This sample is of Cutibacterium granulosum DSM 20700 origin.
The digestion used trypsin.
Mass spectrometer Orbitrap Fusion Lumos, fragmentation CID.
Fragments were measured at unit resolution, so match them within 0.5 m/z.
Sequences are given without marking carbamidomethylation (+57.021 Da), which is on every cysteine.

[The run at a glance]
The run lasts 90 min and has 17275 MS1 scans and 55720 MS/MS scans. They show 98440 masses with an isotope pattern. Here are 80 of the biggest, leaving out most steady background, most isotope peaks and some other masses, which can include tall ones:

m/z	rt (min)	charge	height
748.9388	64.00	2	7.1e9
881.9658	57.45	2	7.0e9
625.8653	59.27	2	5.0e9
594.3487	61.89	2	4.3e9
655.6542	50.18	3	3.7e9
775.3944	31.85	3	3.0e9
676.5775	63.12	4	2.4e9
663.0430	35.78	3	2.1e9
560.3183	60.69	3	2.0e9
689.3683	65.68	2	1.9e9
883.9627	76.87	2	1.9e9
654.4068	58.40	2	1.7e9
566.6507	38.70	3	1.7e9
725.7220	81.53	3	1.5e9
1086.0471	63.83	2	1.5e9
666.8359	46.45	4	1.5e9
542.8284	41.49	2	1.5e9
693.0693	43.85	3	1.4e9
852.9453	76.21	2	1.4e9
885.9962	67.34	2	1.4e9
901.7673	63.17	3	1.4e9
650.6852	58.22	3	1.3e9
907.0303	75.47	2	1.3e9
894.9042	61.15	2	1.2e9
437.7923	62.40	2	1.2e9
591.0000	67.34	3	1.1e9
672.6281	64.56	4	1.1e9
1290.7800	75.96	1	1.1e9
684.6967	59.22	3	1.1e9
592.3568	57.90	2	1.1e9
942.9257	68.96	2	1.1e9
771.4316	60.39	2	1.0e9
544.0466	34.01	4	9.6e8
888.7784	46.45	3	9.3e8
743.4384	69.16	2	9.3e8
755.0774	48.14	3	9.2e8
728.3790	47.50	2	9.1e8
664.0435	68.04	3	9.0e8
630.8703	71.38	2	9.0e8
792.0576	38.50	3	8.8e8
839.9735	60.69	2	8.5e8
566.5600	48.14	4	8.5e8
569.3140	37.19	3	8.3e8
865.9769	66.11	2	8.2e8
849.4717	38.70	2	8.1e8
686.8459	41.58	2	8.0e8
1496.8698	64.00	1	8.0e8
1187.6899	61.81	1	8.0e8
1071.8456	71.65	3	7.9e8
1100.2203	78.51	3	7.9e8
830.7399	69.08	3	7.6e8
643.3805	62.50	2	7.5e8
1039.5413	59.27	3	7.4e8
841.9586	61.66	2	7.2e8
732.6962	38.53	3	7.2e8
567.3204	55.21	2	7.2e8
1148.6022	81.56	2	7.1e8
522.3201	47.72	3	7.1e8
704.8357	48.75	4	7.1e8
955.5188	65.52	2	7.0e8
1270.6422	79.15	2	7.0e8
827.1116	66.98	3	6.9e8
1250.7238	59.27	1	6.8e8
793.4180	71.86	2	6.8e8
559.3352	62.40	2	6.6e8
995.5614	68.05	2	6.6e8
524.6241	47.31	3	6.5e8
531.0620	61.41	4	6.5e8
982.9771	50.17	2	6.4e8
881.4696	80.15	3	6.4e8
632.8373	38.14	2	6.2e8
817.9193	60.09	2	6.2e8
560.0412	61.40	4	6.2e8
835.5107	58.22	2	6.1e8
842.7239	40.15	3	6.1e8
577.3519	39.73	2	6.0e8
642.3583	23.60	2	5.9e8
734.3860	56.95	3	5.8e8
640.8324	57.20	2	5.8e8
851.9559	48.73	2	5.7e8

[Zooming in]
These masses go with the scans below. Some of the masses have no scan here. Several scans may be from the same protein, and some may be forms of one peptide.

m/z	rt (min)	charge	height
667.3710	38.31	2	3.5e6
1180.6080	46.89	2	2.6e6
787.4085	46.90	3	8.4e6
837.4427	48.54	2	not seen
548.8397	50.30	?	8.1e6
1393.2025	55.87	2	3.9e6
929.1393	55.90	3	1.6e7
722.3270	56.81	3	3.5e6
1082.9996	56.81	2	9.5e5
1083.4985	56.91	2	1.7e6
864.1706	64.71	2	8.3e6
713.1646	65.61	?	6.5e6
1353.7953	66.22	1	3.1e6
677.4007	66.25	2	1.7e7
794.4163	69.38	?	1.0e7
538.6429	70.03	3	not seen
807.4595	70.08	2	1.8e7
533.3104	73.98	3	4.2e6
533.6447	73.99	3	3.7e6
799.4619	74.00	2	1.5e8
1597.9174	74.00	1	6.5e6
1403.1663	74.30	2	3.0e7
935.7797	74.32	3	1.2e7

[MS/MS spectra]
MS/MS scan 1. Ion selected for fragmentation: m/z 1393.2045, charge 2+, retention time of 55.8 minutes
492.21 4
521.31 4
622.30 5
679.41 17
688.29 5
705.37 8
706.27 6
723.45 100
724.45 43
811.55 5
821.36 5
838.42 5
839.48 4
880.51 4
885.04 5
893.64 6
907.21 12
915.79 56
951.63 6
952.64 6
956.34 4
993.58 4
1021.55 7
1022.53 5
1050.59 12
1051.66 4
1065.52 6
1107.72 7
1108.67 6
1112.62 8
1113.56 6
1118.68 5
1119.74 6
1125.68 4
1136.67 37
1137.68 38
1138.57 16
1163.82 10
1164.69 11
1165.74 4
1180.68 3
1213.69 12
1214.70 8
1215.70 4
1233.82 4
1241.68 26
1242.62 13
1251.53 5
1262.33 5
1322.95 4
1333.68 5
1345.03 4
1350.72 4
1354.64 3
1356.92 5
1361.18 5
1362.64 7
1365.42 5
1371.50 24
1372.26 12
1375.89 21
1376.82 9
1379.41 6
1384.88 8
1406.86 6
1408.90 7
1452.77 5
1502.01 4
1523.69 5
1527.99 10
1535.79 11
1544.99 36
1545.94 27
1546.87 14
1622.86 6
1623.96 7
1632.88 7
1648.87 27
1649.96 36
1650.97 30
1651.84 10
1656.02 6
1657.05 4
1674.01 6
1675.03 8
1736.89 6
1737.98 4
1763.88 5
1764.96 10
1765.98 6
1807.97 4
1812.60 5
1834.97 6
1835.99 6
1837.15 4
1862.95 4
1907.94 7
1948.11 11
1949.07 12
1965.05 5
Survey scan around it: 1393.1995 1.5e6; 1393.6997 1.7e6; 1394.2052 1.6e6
Fragment ions: 521.31 [y5], 622.30 [y6], 723.45 [y7], 838.42 [y8], 951.63 [y9], 1050.59 [y10], 1163.82 [y11], 1544.99 [y15], 1674.01 [y16], 915.79 [y17^2], 1180.68 [y23^2], 1262.33 [y24^2], 1112.62 [b10], 1241.68 [b11], 1452.77 [b13], 1523.69 [b14], 1622.86 [b15], 1834.97 [b17], 1948.11 [b18], 705.37 [y7-H2O], 821.36 [y8-NH3], 1656.02 [y16-H2O], 1213.69 [a11], 724.45 [y7 13C], 1051.66 [y10 13C], 1113.56 [b10 13C], 1242.62 [b11 13C], 1545.94 [y15 13C], 1623.96 [b15 13C], 1657.05 [y16-H2O 13C], 1675.03 [y16 13C], 1835.99 [b17 13C], 1949.07 [b18 13C]
Possible sequences:
#1 VYYSGLGTDREPNAVLVIDTTGSTTR (0.99)
Protein: Xaa-Pro aminopeptidase (L860_08150, A0A9X5LT07)

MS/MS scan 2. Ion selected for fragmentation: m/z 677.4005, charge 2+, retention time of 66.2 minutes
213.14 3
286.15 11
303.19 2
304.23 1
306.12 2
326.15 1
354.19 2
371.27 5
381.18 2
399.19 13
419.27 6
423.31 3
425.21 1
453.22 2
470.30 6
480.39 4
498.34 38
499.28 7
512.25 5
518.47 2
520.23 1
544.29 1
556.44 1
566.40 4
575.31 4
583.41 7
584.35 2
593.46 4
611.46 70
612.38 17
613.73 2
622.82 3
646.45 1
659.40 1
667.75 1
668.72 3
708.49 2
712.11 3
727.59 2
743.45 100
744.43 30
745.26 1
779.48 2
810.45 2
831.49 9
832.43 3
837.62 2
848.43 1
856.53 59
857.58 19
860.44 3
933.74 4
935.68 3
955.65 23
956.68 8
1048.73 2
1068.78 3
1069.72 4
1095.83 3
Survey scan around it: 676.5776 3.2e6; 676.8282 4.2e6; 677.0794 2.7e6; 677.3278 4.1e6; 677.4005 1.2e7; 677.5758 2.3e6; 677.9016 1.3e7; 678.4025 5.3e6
Fragment ions: 419.27 [y3], 575.31 [y5], 743.45 [y7], 856.53 [y8], 955.65 [y9], 1068.78 [y10], 286.15 [b3], 399.19 [b4], 498.34 [b5], 611.46 [b6], 708.49 [b7], 779.48 [b8], 935.68 [b10], 381.18 [b4-H2O], 480.39 [b5-H2O], 593.46 [b6-H2O], 371.27 [a4], 470.30 [a5], 583.41 [a6], 499.28 [b5 13C], 612.38 [b6 13C], 744.43 [y7 13C], 857.58 [y8 13C], 956.68 [y9 13C]
Possible sequences:
#1 GEVLVIPAGVLMR (0.99)
Protein: Xaa-Pro aminopeptidase (L860_08150, A0A9X5LT07)

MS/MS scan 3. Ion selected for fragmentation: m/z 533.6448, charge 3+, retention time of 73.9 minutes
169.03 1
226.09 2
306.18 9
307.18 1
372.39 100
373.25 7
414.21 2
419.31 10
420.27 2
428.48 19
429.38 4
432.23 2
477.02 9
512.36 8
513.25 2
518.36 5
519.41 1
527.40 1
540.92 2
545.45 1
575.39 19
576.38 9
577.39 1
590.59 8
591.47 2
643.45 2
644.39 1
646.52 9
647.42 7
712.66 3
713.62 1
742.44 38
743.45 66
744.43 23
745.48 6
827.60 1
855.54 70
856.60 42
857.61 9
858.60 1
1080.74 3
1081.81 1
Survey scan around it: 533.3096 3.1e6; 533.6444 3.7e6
Fragment ions: 306.18 [y2], 419.31 [y3], 518.36 [y4], 575.39 [y5], 646.52 [y6], 743.45 [y7], 372.39 [y7^2], 742.44 [b7], 855.54 [b8], 428.48 [b8^2], 477.02 [b9^2], 1080.74 [b11], 540.92 [b11^2], 590.59 [b12^2], 712.66 [b14^2], 414.21 [b4-NH3], 512.36 [b10^2 or b5-H2O], 420.27 [y3 13C], 519.41 [y4 13C], 576.38 [y5 13C], 744.43 [y7 13C], 1081.81 [b11 13C]
Possible sequences:
#1 FPGEVLVIPAGVLMR picked at isotope +1 (0.99)
Protein: Xaa-Pro aminopeptidase (L860_08150, A0A9X5LT07)

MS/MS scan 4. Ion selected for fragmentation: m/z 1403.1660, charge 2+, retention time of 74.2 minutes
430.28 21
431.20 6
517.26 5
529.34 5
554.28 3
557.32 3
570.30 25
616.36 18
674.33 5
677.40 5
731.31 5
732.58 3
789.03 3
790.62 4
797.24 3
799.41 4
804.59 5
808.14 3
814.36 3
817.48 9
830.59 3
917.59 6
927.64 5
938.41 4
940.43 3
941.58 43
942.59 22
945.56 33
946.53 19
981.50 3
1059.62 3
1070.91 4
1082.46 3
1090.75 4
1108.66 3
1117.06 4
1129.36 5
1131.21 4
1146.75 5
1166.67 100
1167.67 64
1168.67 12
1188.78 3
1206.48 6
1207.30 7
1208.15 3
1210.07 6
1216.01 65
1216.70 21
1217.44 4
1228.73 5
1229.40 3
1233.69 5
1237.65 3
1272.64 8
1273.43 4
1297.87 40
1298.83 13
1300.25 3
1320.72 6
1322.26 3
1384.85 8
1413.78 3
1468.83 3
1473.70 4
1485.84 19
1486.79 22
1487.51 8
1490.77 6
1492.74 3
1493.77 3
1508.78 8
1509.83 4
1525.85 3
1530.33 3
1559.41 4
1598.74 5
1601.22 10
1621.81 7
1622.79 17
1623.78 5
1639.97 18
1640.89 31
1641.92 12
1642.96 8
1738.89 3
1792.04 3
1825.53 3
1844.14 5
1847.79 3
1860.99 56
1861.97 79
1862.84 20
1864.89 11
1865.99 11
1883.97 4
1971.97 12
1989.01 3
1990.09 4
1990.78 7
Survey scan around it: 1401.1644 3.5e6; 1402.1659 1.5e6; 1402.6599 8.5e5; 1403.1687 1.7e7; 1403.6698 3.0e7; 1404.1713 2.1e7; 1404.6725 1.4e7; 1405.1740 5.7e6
Fragment ions: 430.28 [y4], 529.34 [y5], 616.36 [y6], 731.31 [y7], 941.58 [y9], 1166.67 [y11], 1297.87 [y12], 1485.84 [y14], 1860.99 [y17], 1989.01 [y18], 1216.01 [y22^2], 817.48 [b7], 945.56 [b8], 1320.72 [b11], 1508.78 [b13], 1639.97 [b14], 1864.89 [b16], 1468.83 [y14-NH3], 1971.97 [y18-NH3], 799.41 [b7-H2O], 927.64 [b8-H2O], 1490.77 [b13-H2O], 1621.81 [b14-H2O], 1622.79 [b14-NH3], 1847.79 [b16-NH3], 917.59 [a8], 431.20 [y4 13C], 942.59 [y9 13C], 946.53 [b8 13C], 1167.67 [y11 13C], 1298.83 [y12 13C], 1486.79 [y14 13C], 1509.83 [b13 13C], 1623.78 [b14-NH3 13C], 1861.97 [y17 13C], 1865.99 [b16 13C], 1990.09 [y18 13C]
Possible sequences:
#1 DFIPTGWQPYDSTMPQPLDSVPSAR (0.99)
Protein: Xaa-Pro aminopeptidase (L860_08150, A0A9X5LT07)

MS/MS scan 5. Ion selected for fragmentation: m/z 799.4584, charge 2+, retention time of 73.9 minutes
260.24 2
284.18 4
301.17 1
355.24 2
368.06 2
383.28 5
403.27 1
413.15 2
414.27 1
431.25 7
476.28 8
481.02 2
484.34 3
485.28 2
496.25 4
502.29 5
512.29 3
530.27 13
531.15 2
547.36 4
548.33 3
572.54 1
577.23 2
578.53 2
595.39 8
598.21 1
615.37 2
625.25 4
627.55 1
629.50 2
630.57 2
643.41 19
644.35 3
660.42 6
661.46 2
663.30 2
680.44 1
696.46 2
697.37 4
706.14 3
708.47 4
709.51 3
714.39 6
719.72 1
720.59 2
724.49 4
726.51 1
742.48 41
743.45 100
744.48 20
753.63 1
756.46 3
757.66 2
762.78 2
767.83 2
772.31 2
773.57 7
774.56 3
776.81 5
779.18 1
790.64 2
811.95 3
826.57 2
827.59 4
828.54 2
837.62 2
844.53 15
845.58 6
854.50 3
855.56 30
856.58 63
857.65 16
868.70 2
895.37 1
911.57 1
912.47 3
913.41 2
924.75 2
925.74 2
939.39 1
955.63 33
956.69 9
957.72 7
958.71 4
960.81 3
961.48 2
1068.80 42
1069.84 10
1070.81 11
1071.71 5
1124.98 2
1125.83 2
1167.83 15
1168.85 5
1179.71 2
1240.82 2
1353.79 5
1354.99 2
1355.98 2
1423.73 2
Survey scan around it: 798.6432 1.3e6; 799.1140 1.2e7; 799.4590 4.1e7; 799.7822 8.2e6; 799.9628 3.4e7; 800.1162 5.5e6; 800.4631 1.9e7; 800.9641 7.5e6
Relative to scan 2, this peptide measures about 244.12 Da heavier. Shared peaks include that scan's y7, y8, y9 and y10. Moved by the same mass: that scan's b3 to 530.27 (b5 here), b4 to 643.41 (b6 here), b5 to 742.48 (b7 here), b6 to 855.56 (b8 here), b10 to 1179.71 (b12 here).
Fragment ions: 743.45 [y7], 856.58 [y8], 955.63 [y9], 1068.80 [y10], 1167.83 [y11], 1353.79 [y13], 431.25 [b4], 530.27 [b5], 643.41 [b6], 742.48 [b7], 855.56 [b8], 1179.71 [b12], 284.18 [b3-H2O], 413.15 [b4-H2O], 512.29 [b5-H2O], 724.49 [b7-H2O], 502.29 [a5], 615.37 [a6], 827.59 [a8], 531.15 [b5 13C], 644.35 [b6 13C], 744.48 [y7 13C], 857.65 [y8 13C], 956.69 [y9 13C], 1069.84 [y10 13C], 1168.85 [y11 13C], 1354.99 [y13 13C]
Possible sequences:
#1 FPGEVLVIPAGVLMR (0.99)
Protein: Xaa-Pro aminopeptidase (L860_08150, A0A9X5LT07)

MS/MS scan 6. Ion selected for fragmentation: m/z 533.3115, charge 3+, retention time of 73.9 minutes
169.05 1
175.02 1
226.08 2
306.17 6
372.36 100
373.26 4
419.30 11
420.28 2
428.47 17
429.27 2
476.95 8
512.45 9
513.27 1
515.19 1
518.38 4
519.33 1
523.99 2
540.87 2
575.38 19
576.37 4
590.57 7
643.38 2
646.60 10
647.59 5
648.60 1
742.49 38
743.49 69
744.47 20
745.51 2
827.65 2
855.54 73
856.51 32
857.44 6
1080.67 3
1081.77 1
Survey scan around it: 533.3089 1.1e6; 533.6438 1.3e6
Same neutral mass as scan 5, in a different charge state and at about the same time. Recurring here: that scan's b6, b7, b8 and y7.
Fragment ions: 306.17 [y2], 419.30 [y3], 518.38 [y4], 575.38 [y5], 743.49 [y7], 372.36 [y7^2], 643.38 [b6], 742.49 [b7], 855.54 [b8], 428.47 [b8^2], 476.95 [b9^2], 512.45 [b10^2], 1080.67 [b11], 590.57 [b12^2], 646.60 [y6 or b13^2], 420.28 [y3 13C], 519.33 [y4 13C], 576.37 [y5 13C], 744.47 [y7 13C], 1081.77 [b11 13C]
Possible sequences:
#1 FPGEVLVIPAGVLMR (0.99)
Protein: Xaa-Pro aminopeptidase (L860_08150, A0A9X5LT07)

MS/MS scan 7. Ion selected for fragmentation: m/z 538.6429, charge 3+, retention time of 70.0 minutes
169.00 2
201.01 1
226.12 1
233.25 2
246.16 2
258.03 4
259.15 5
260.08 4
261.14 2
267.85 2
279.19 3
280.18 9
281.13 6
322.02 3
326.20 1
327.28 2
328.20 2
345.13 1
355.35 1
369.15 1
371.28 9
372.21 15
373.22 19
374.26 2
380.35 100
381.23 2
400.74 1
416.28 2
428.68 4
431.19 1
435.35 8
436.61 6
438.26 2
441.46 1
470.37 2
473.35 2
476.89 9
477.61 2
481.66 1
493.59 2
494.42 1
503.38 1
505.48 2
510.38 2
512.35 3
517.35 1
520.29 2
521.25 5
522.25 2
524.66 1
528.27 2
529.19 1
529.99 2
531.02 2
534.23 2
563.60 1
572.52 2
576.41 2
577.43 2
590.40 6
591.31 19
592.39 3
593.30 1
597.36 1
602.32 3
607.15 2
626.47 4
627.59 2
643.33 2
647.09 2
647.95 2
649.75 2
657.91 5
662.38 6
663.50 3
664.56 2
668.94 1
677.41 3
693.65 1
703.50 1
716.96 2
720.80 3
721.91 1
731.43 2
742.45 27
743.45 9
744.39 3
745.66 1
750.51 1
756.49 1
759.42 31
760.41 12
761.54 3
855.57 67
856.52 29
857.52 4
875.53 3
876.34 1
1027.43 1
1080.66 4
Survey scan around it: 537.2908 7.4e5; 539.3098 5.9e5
Against scan 6, this peptide measures about 15.99 Da heavier. Recurring here: scan 6's b7, b8, b9^2, b11 and b12^2. Shifted by that mass, divided by the ion's charge: that scan's y3 to 435.35, y5 to 591.31, y7 to 759.42, y7^2 to 380.35.
Fragment ions: 435.35 [y3], 591.31 [y5], 662.38 [y6], 759.42 [y7], 380.35 [y7^2], 742.45 [b7], 855.57 [b8], 476.89 [b9^2], 1080.66 [b11], 590.40 [b12^2], 647.09 [b13^2], 663.50 [y6 13C], 743.45 [b7 13C], 760.41 [y7 13C], 856.52 [b8 13C]
Possible sequences:
#1 FPGEVLVIPAGVLM[Oxidation]R (0.99)
Protein: Xaa-Pro aminopeptidase (L860_08150, A0A9X5LT07)

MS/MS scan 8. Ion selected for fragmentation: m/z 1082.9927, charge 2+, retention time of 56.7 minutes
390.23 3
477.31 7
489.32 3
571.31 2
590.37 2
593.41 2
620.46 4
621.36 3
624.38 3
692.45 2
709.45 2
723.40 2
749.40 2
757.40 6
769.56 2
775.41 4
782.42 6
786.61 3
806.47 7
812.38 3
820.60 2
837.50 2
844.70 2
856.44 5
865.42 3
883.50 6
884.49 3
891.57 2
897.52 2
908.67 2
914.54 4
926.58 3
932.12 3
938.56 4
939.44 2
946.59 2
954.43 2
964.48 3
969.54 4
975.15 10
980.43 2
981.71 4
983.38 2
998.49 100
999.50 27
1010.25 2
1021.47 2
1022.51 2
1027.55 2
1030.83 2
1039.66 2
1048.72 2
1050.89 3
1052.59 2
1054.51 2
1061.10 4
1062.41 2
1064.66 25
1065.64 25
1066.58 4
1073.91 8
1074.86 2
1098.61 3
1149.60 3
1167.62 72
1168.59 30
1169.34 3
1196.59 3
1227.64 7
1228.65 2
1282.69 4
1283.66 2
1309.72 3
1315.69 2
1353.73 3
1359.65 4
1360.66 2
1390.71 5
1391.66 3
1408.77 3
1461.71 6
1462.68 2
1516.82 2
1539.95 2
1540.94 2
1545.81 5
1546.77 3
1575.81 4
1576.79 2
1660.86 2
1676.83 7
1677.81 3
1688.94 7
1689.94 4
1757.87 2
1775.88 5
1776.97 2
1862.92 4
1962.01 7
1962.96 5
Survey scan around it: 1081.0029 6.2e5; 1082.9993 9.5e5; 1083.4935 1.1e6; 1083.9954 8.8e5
Fragment ions: 489.32 [y4], 620.46 [y5], 806.47 [y7], 969.54 [y8], 1167.62 [y10], 1282.69 [y11], 1353.73 [y12], 975.15 [y16^2], 812.38 [b6], 883.50 [b7], 998.49 [b8], 1196.59 [b10], 1359.65 [b11], 1545.81 [b13], 1676.83 [b14], 1862.92 [b15], 1962.01 [b16], 1052.59 [y9-H2O], 1149.60 [y10-H2O], 1775.88 [y15-NH3], 865.42 [b7-H2O], 884.49 [b7 13C], 999.50 [b8 13C], 1168.59 [y10 13C], 1283.66 [y11 13C], 1360.66 [b11 13C], 1546.77 [b13 13C], 1677.81 [b14 13C], 1776.97 [y15-NH3 13C], 1962.96 [b16 13C]
Possible sequences:
#1 TDREFYADPTYGEMWVGK (0.99)
Protein: Xaa-Pro aminopeptidase (L860_08150, A0A9X5LT07)

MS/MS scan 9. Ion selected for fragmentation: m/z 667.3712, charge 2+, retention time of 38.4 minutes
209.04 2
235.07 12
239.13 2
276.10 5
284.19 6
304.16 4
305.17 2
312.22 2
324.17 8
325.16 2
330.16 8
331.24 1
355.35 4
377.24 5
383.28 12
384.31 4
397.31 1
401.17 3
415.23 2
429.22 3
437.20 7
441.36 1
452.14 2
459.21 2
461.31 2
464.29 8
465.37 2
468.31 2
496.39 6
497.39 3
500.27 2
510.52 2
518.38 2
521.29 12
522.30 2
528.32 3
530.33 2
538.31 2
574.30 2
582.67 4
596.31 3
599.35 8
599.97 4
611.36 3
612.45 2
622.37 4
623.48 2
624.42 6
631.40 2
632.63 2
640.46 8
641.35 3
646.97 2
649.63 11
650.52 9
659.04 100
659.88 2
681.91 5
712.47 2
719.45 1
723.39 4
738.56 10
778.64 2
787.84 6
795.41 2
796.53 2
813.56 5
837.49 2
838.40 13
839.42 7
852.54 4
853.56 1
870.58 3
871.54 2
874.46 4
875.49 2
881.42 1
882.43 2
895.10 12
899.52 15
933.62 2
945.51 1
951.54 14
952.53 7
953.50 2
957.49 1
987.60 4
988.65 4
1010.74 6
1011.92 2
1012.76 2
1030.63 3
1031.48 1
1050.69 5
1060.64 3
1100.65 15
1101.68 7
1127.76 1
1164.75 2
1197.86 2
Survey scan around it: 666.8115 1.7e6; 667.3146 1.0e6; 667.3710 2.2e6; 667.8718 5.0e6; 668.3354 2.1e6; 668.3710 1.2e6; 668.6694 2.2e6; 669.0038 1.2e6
Against scan 1, the neutral mass is about 1451.67 Da lighter. The peaks in common include that scan's y5, y6, y7, y8, y9 and y10. Moved by the same mass: scan 1's b17 to 383.28 (b4 here), b18 to 496.39 (b5 here).
Fragment ions: 276.10 [y2], 377.24 [y3], 464.29 [y4], 521.29 [y5], 622.37 [y6], 723.39 [y7], 838.40 [y8], 951.54 [y9], 1050.69 [y10], 284.19 [b3], 383.28 [b4], 496.39 [b5], 611.36 [b6], 712.47 [b7], 813.56 [b8], 870.58 [b9], 852.54 [b9-H2O], 355.35 [a4], 1030.63 [a11], 384.31 [b4 13C], 465.37 [y4 13C], 497.39 [b5 13C], 522.30 [y5 13C], 623.48 [y6 13C], 839.42 [y8 13C], 853.56 [b9-H2O 13C], 871.54 [b9 13C], 952.53 [y9 13C]
Possible sequences:
#1 AVLVIDTTGSTTR (0.99)
Protein: Xaa-Pro aminopeptidase (L860_08150, A0A9X5LT07)

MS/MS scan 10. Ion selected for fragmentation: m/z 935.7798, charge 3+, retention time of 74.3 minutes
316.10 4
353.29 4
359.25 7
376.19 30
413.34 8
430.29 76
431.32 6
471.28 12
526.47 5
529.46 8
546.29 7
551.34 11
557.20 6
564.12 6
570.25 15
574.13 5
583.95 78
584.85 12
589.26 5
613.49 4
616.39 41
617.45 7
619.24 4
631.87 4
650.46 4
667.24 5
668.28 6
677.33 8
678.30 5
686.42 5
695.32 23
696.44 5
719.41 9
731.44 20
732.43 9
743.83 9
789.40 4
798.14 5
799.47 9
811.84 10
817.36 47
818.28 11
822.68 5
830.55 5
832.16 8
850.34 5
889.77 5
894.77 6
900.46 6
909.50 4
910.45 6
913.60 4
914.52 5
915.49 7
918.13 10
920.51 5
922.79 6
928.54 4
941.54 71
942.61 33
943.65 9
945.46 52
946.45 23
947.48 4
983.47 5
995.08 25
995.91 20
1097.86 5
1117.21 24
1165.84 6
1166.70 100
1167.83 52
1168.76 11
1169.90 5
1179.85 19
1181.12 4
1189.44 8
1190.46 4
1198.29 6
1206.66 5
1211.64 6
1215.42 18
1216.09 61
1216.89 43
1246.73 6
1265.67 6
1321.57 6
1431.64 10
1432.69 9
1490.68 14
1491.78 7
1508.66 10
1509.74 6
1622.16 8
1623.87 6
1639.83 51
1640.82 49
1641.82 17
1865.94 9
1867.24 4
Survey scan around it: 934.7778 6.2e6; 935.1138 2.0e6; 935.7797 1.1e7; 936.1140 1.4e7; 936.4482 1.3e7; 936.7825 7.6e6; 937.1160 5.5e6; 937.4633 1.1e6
Same neutral mass as scan 4, at another charge and at about the same time. Recurring here: that scan's b13, b14, y4, y5, y6, y7, y9 and y11.
Fragment ions: 430.29 [y4], 529.46 [y5], 616.39 [y6], 731.44 [y7], 941.54 [y9], 471.28 [y9^2], 1166.70 [y11], 583.95 [y11^2], 743.83 [y14^2], 995.08 [y18^2], 1215.42 [y22^2], 376.19 [b3], 817.36 [b7], 945.46 [b8], 1508.66 [b13], 1639.83 [b14], 413.34 [y4-NH3], 1206.66 [y22-H2O^2], 799.47 [b7-H2O], 928.54 [b8-NH3], 695.32 [b12-H2O^2], 1490.68 [b13-H2O], 1179.85 [b21-H2O^2], 546.29 [a5], 789.40 [a7], 431.32 [y4 13C], 617.45 [y6 13C], 732.43 [y7 13C], 818.28 [b7 13C], 942.61 [y9 13C], 946.45 [b8 13C], 1167.83 [y11 13C], 1491.78 [b13-H2O 13C], 1509.74 [b13 13C], 1640.82 [b14 13C]
Possible sequences:
#1 DFIPTGWQPYDSTMPQPLDSVPSAR (0.99)
Protein: Xaa-Pro aminopeptidase (L860_08150, A0A9X5LT07)

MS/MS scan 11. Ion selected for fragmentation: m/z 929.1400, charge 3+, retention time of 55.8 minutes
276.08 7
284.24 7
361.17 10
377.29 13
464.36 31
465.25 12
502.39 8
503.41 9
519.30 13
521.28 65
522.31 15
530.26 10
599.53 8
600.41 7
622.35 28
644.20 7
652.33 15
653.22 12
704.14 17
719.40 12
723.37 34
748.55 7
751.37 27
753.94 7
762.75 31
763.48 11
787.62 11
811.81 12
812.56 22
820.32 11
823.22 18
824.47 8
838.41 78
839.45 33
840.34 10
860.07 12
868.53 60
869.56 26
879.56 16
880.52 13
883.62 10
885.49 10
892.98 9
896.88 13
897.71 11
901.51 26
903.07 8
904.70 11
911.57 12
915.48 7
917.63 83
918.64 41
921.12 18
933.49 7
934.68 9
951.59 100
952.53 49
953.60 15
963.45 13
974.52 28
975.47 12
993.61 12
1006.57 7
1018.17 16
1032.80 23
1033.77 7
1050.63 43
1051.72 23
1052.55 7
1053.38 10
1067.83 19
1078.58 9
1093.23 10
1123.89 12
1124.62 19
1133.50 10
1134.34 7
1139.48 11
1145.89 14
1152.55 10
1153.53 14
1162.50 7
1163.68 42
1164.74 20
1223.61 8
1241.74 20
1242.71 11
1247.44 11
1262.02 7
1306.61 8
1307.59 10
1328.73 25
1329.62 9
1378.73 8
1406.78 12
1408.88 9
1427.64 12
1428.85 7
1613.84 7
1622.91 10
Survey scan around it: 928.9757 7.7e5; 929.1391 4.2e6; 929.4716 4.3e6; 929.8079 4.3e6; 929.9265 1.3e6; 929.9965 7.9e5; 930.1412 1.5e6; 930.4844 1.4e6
Same neutral mass as scan 1, at another charge and at about the same time. Recurring here: that scan's y6, y7, y8, y9, y10, y11, y17^2 and y24^2.
Fragment ions: 276.08 [y2], 377.29 [y3], 464.36 [y4], 521.28 [y5], 622.35 [y6], 723.37 [y7], 838.41 [y8], 951.59 [y9], 1050.63 [y10], 1163.68 [y11], 915.48 [y17^2], 1262.02 [y24^2], 1241.74 [b11], 762.75 [b14^2], 1622.91 [b15], 868.53 [b16^2], 974.52 [b18^2], 933.49 [y9-H2O], 1223.61 [b11-H2O], 465.25 [y4 13C], 522.31 [y5 13C], 839.45 [y8 13C], 952.53 [y9 13C], 1051.72 [y10 13C], 1164.74 [y11 13C], 1242.71 [b11 13C]
Possible sequences:
#1 VYYSGLGTDREPNAVLVIDTTGSTTR (0.99)
Protein: Xaa-Pro aminopeptidase (L860_08150, A0A9X5LT07)

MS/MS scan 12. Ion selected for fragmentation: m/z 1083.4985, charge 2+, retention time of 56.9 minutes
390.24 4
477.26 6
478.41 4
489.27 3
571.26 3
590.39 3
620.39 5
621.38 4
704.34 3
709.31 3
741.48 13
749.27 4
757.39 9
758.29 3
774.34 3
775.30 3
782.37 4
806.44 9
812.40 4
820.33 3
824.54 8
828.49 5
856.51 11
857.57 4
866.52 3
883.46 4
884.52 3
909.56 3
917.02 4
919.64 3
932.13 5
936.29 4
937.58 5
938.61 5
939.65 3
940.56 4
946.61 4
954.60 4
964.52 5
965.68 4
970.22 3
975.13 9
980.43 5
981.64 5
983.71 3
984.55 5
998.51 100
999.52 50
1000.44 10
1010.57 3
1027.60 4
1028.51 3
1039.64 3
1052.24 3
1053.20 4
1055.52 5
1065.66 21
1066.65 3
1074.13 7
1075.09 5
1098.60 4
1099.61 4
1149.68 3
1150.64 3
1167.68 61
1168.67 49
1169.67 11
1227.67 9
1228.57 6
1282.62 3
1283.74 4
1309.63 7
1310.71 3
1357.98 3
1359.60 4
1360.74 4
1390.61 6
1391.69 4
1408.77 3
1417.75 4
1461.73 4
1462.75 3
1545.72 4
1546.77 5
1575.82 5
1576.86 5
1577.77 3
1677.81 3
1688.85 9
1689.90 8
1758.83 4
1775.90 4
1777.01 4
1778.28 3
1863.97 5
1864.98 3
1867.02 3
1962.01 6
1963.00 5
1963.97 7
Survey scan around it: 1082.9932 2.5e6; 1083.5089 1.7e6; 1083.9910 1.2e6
Fragment ions: 489.27 [y4], 620.39 [y5], 806.44 [y7], 1167.68 [y10], 1282.62 [y11], 975.13 [y16^2], 812.40 [b6], 883.46 [b7], 998.51 [b8], 1359.60 [b11], 1545.72 [b13], 1962.01 [b16], 1149.68 [y10-H2O], 1775.90 [y15-NH3], 866.52 [b7-NH3], 980.43 [b8-H2O], 999.52 [b8 13C], 1168.67 [y10 13C], 1360.74 [b11 13C], 1777.01 [y15-NH3 13C], 1963.00 [b16 13C]
Possible sequences:
#1 TDREFYADPTYGEMWVGK picked at isotope +1 (0.90)
Protein: Xaa-Pro aminopeptidase (L860_08150, A0A9X5LT07)

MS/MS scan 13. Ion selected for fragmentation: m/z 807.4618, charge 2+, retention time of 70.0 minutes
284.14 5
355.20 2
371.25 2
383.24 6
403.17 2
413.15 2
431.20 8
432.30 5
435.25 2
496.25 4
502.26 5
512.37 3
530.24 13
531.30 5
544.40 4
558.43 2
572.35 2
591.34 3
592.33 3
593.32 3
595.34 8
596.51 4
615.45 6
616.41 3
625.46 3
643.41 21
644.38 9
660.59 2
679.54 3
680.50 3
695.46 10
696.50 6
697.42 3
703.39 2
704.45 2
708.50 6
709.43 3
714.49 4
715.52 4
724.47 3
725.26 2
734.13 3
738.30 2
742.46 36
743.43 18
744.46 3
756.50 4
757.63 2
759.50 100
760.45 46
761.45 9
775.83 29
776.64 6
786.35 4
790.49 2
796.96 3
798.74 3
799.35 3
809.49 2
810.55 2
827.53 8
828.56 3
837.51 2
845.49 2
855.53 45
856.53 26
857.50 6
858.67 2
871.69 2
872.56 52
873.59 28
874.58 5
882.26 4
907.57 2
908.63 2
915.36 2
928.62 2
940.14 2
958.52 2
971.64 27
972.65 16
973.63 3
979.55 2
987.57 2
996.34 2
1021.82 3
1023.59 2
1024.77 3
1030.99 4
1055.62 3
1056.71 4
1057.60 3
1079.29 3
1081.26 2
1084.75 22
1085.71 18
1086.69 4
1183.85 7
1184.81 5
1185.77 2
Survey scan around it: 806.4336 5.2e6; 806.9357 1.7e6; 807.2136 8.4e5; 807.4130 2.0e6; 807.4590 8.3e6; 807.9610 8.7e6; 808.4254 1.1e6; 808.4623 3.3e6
The same neutral mass as scan 7, at another charge and at about the same time. Shared peaks include scan 7's b7, b8, y3, y5 and y7.
Fragment ions: 435.25 [y3], 591.34 [y5], 759.50 [y7], 872.56 [y8], 971.64 [y9], 1084.75 [y10], 1183.85 [y11], 431.20 [b4], 530.24 [b5], 643.41 [b6], 742.46 [b7], 855.53 [b8], 284.14 [b3-H2O], 512.37 [b5-H2O], 625.46 [b6-H2O], 724.47 [b7-H2O], 837.51 [b8-H2O], 403.17 [a4], 502.26 [a5], 615.45 [a6], 714.49 [a7], 827.53 [a8], 531.30 [b5 13C], 743.43 [b7 13C], 760.45 [y7 13C], 856.53 [b8 13C], 873.59 [y8 13C], 972.65 [y9 13C], 1085.71 [y10 13C], 1184.81 [y11 13C]
Possible sequences:
#1 FPGEVLVIPAGVLM[Oxidation]R (0.99)
Protein: Xaa-Pro aminopeptidase (L860_08150, A0A9X5LT07)

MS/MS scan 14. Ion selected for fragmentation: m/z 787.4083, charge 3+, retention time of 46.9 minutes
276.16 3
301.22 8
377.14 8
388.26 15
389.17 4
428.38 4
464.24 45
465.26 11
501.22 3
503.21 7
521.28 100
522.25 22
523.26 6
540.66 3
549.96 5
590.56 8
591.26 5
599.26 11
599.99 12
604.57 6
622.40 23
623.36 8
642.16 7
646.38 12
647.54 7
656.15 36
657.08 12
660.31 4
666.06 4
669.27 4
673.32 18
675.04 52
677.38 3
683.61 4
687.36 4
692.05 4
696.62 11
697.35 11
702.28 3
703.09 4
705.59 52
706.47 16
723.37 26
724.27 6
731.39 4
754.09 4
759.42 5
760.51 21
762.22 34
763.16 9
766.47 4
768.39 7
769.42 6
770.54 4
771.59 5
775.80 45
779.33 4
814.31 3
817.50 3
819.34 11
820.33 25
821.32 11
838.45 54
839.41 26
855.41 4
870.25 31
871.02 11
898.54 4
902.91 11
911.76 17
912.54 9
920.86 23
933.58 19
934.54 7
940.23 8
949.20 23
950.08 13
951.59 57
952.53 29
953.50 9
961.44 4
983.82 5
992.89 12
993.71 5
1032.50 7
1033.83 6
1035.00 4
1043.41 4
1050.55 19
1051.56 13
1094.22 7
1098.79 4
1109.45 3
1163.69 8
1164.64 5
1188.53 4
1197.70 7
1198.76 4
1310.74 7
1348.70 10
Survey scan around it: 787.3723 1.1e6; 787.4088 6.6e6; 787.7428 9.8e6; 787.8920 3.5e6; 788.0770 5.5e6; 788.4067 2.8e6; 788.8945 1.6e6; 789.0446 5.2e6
Relative to scan 1, the neutral mass is about 425.19 Da lighter. The peaks in common include scan 1's y5, y6, y7, y8, y9, y10 and y11. Shifted by that mass: that scan's b10 to 687.36 (b7 here), b15 to 1197.70 (b12 here).
Fragment ions: 276.16 [y2], 377.14 [y3], 464.24 [y4], 521.28 [y5], 622.40 [y6], 723.37 [y7], 838.45 [y8], 951.59 [y9], 1050.55 [y10], 1163.69 [y11], 687.36 [b7], 549.96 [b11^2], 1197.70 [b12], 599.26 [b12^2], 1310.74 [b13], 656.15 [b13^2], 705.59 [b14^2], 762.22 [b15^2], 819.34 [b16^2], 870.25 [b17^2], 920.86 [b18^2], 949.20 [b19^2], 992.89 [b20^2], 820.33 [y8-H2O], 1032.50 [y10-H2O], 696.62 [b14-H2O^2], 388.26 [a5], 465.26 [y4 13C], 522.25 [y5 13C], 623.36 [y6 13C], 724.27 [y7 13C], 821.32 [y8-H2O 13C], 839.41 [y8 13C], 952.53 [y9 13C], 1051.56 [y10 13C], 1164.64 [y11 13C], 1198.76 [b12 13C]
Possible sequences:
#1 SGLGTDREPNAVLVIDTTGSTTR (0.99)
Protein: Xaa-Pro aminopeptidase (L860_08150, A0A9X5LT07)

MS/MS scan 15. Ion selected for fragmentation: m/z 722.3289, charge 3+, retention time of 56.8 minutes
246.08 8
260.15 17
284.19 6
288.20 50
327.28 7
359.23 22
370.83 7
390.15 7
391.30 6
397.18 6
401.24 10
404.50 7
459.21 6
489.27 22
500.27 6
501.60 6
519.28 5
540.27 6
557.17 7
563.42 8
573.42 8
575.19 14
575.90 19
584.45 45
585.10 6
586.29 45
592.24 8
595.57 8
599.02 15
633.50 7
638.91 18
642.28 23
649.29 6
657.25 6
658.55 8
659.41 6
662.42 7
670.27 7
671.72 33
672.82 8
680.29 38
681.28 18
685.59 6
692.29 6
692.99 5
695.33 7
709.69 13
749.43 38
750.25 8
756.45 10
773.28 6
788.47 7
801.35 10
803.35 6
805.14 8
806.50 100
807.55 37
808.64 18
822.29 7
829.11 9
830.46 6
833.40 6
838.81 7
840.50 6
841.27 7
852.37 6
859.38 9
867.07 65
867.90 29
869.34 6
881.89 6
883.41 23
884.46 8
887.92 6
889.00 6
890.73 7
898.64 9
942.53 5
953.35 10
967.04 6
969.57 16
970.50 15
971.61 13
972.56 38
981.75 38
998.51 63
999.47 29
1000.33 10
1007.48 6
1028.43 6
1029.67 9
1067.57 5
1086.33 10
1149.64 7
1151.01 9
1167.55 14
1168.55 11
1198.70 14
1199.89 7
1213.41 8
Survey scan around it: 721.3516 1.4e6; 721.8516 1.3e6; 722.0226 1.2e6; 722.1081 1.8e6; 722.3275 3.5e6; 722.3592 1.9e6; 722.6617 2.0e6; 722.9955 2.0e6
The same neutral mass as scan 8, in a different charge state and at about the same time. Recurring here: that scan's b7, b8, y4, y7, y8 and y10.
Fragment ions: 489.27 [y4], 749.43 [y6], 806.50 [y7], 969.57 [y8], 1167.55 [y10], 584.45 [y10^2], 642.28 [y11^2], 649.29 [b5], 883.41 [b7], 998.51 [b8], 599.02 [b10^2], 680.29 [b11^2], 981.75 [b16^2], 788.47 [y7-H2O], 1149.64 [y10-H2O], 972.56 [b16-H2O^2], 750.25 [y6 13C], 807.55 [y7 13C], 884.46 [b7 13C], 999.47 [b8 13C], 1168.55 [y10 13C]
Possible sequences:
#1 TDREFYADPTYGEMWVGK (0.99)
Protein: Xaa-Pro aminopeptidase (L860_08150, A0A9X5LT07)

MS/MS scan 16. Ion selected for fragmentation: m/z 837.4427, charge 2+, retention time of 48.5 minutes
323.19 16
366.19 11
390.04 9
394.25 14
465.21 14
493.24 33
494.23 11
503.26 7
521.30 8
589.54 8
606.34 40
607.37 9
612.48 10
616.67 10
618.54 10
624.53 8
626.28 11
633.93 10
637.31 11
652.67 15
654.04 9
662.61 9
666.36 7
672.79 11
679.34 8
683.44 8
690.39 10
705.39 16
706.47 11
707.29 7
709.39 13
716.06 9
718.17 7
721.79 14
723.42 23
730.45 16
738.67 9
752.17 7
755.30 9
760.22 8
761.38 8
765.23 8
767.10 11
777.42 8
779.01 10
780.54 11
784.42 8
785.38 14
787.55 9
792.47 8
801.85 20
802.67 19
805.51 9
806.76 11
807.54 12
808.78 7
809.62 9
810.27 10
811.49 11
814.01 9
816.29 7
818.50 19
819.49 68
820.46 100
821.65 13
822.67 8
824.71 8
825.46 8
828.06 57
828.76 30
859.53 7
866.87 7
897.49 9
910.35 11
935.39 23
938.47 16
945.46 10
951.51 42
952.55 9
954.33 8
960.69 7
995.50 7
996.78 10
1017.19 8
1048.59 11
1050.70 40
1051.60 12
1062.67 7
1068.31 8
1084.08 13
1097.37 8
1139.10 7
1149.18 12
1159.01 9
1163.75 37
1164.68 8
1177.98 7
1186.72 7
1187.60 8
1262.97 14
Compared with scan 9, the neutral mass is about 340.14 Da heavier. The peaks in common include scan 9's y5, y9 and y10. Moved by the same mass: that scan's b3 to 624.53 (b6 here).
Fragment ions: 521.30 [y5], 951.51 [y9], 1050.70 [y10], 1163.75 [y11], 624.53 [b6], 503.26 [y5-H2O], 323.19 [b3-H2O], 394.25 [b4-H2O], 493.24 [b5-H2O], 606.34 [b6-H2O], 818.50 [b8-H2O], 819.49 [b8-NH3], 705.39 [b7-H2O or y7-H2O], 723.42 [y7 or b7], 828.06 [parent-H2O^2], 952.55 [y9 13C], 1051.60 [y10 13C], 1164.68 [y11 13C]
Possible sequences:
#1 EPNAVLVIDTTGSTTR (0.90)
Protein: Xaa-Pro aminopeptidase (L860_08150, A0A9X5LT07)

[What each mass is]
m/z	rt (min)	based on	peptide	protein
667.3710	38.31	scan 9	AVLVIDTTGSTTR	Xaa-Pro aminopeptidase (A0A9X5LT07)
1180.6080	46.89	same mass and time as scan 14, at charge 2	SGLGTDREPNAVLVIDTTGSTTR	Xaa-Pro aminopeptidase (A0A9X5LT07)
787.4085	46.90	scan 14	SGLGTDREPNAVLVIDTTGSTTR	Xaa-Pro aminopeptidase (A0A9X5LT07)
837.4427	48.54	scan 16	EPNAVLVIDTTGSTTR	Xaa-Pro aminopeptidase (A0A9X5LT07)
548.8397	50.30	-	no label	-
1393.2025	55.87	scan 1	VYYSGLGTDREPNAVLVIDTTGSTTR	Xaa-Pro aminopeptidase (A0A9X5LT07)
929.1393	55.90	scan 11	VYYSGLGTDREPNAVLVIDTTGSTTR	Xaa-Pro aminopeptidase (A0A9X5LT07)
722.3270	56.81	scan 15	TDREFYADPTYGEMWVGK	Xaa-Pro aminopeptidase (A0A9X5LT07)
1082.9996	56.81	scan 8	TDREFYADPTYGEMWVGK	Xaa-Pro aminopeptidase (A0A9X5LT07)
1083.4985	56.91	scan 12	TDREFYADPTYGEMWVGK picked at isotope +1	Xaa-Pro aminopeptidase (A0A9X5LT07)
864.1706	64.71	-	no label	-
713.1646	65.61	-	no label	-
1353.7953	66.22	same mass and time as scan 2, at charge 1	GEVLVIPAGVLMR	Xaa-Pro aminopeptidase (A0A9X5LT07)
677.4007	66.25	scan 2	GEVLVIPAGVLMR	Xaa-Pro aminopeptidase (A0A9X5LT07)
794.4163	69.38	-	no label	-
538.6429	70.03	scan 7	FPGEVLVIPAGVLM[Oxidation]R	Xaa-Pro aminopeptidase (A0A9X5LT07)
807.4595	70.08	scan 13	FPGEVLVIPAGVLM[Oxidation]R	Xaa-Pro aminopeptidase (A0A9X5LT07)
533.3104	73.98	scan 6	FPGEVLVIPAGVLMR	Xaa-Pro aminopeptidase (A0A9X5LT07)
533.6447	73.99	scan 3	FPGEVLVIPAGVLMR picked at isotope +1	Xaa-Pro aminopeptidase (A0A9X5LT07)
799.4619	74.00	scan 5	FPGEVLVIPAGVLMR	Xaa-Pro aminopeptidase (A0A9X5LT07)
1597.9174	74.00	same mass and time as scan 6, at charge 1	FPGEVLVIPAGVLMR	Xaa-Pro aminopeptidase (A0A9X5LT07)
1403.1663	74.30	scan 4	DFIPTGWQPYDSTMPQPLDSVPSAR	Xaa-Pro aminopeptidase (A0A9X5LT07)
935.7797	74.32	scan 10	DFIPTGWQPYDSTMPQPLDSVPSAR	Xaa-Pro aminopeptidase (A0A9X5LT07)

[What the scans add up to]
- Scans 1, 2, 3, 4, 5, 6, 7, 8, 9, 10, 11, 12, 13, 14, 15 and 16: 8 peptides of Xaa-Pro aminopeptidase (L860_08150, A0A9X5LT07). These scans cover residues 34-58, 68-82, 98-123 and 135-152 of its 503 residues.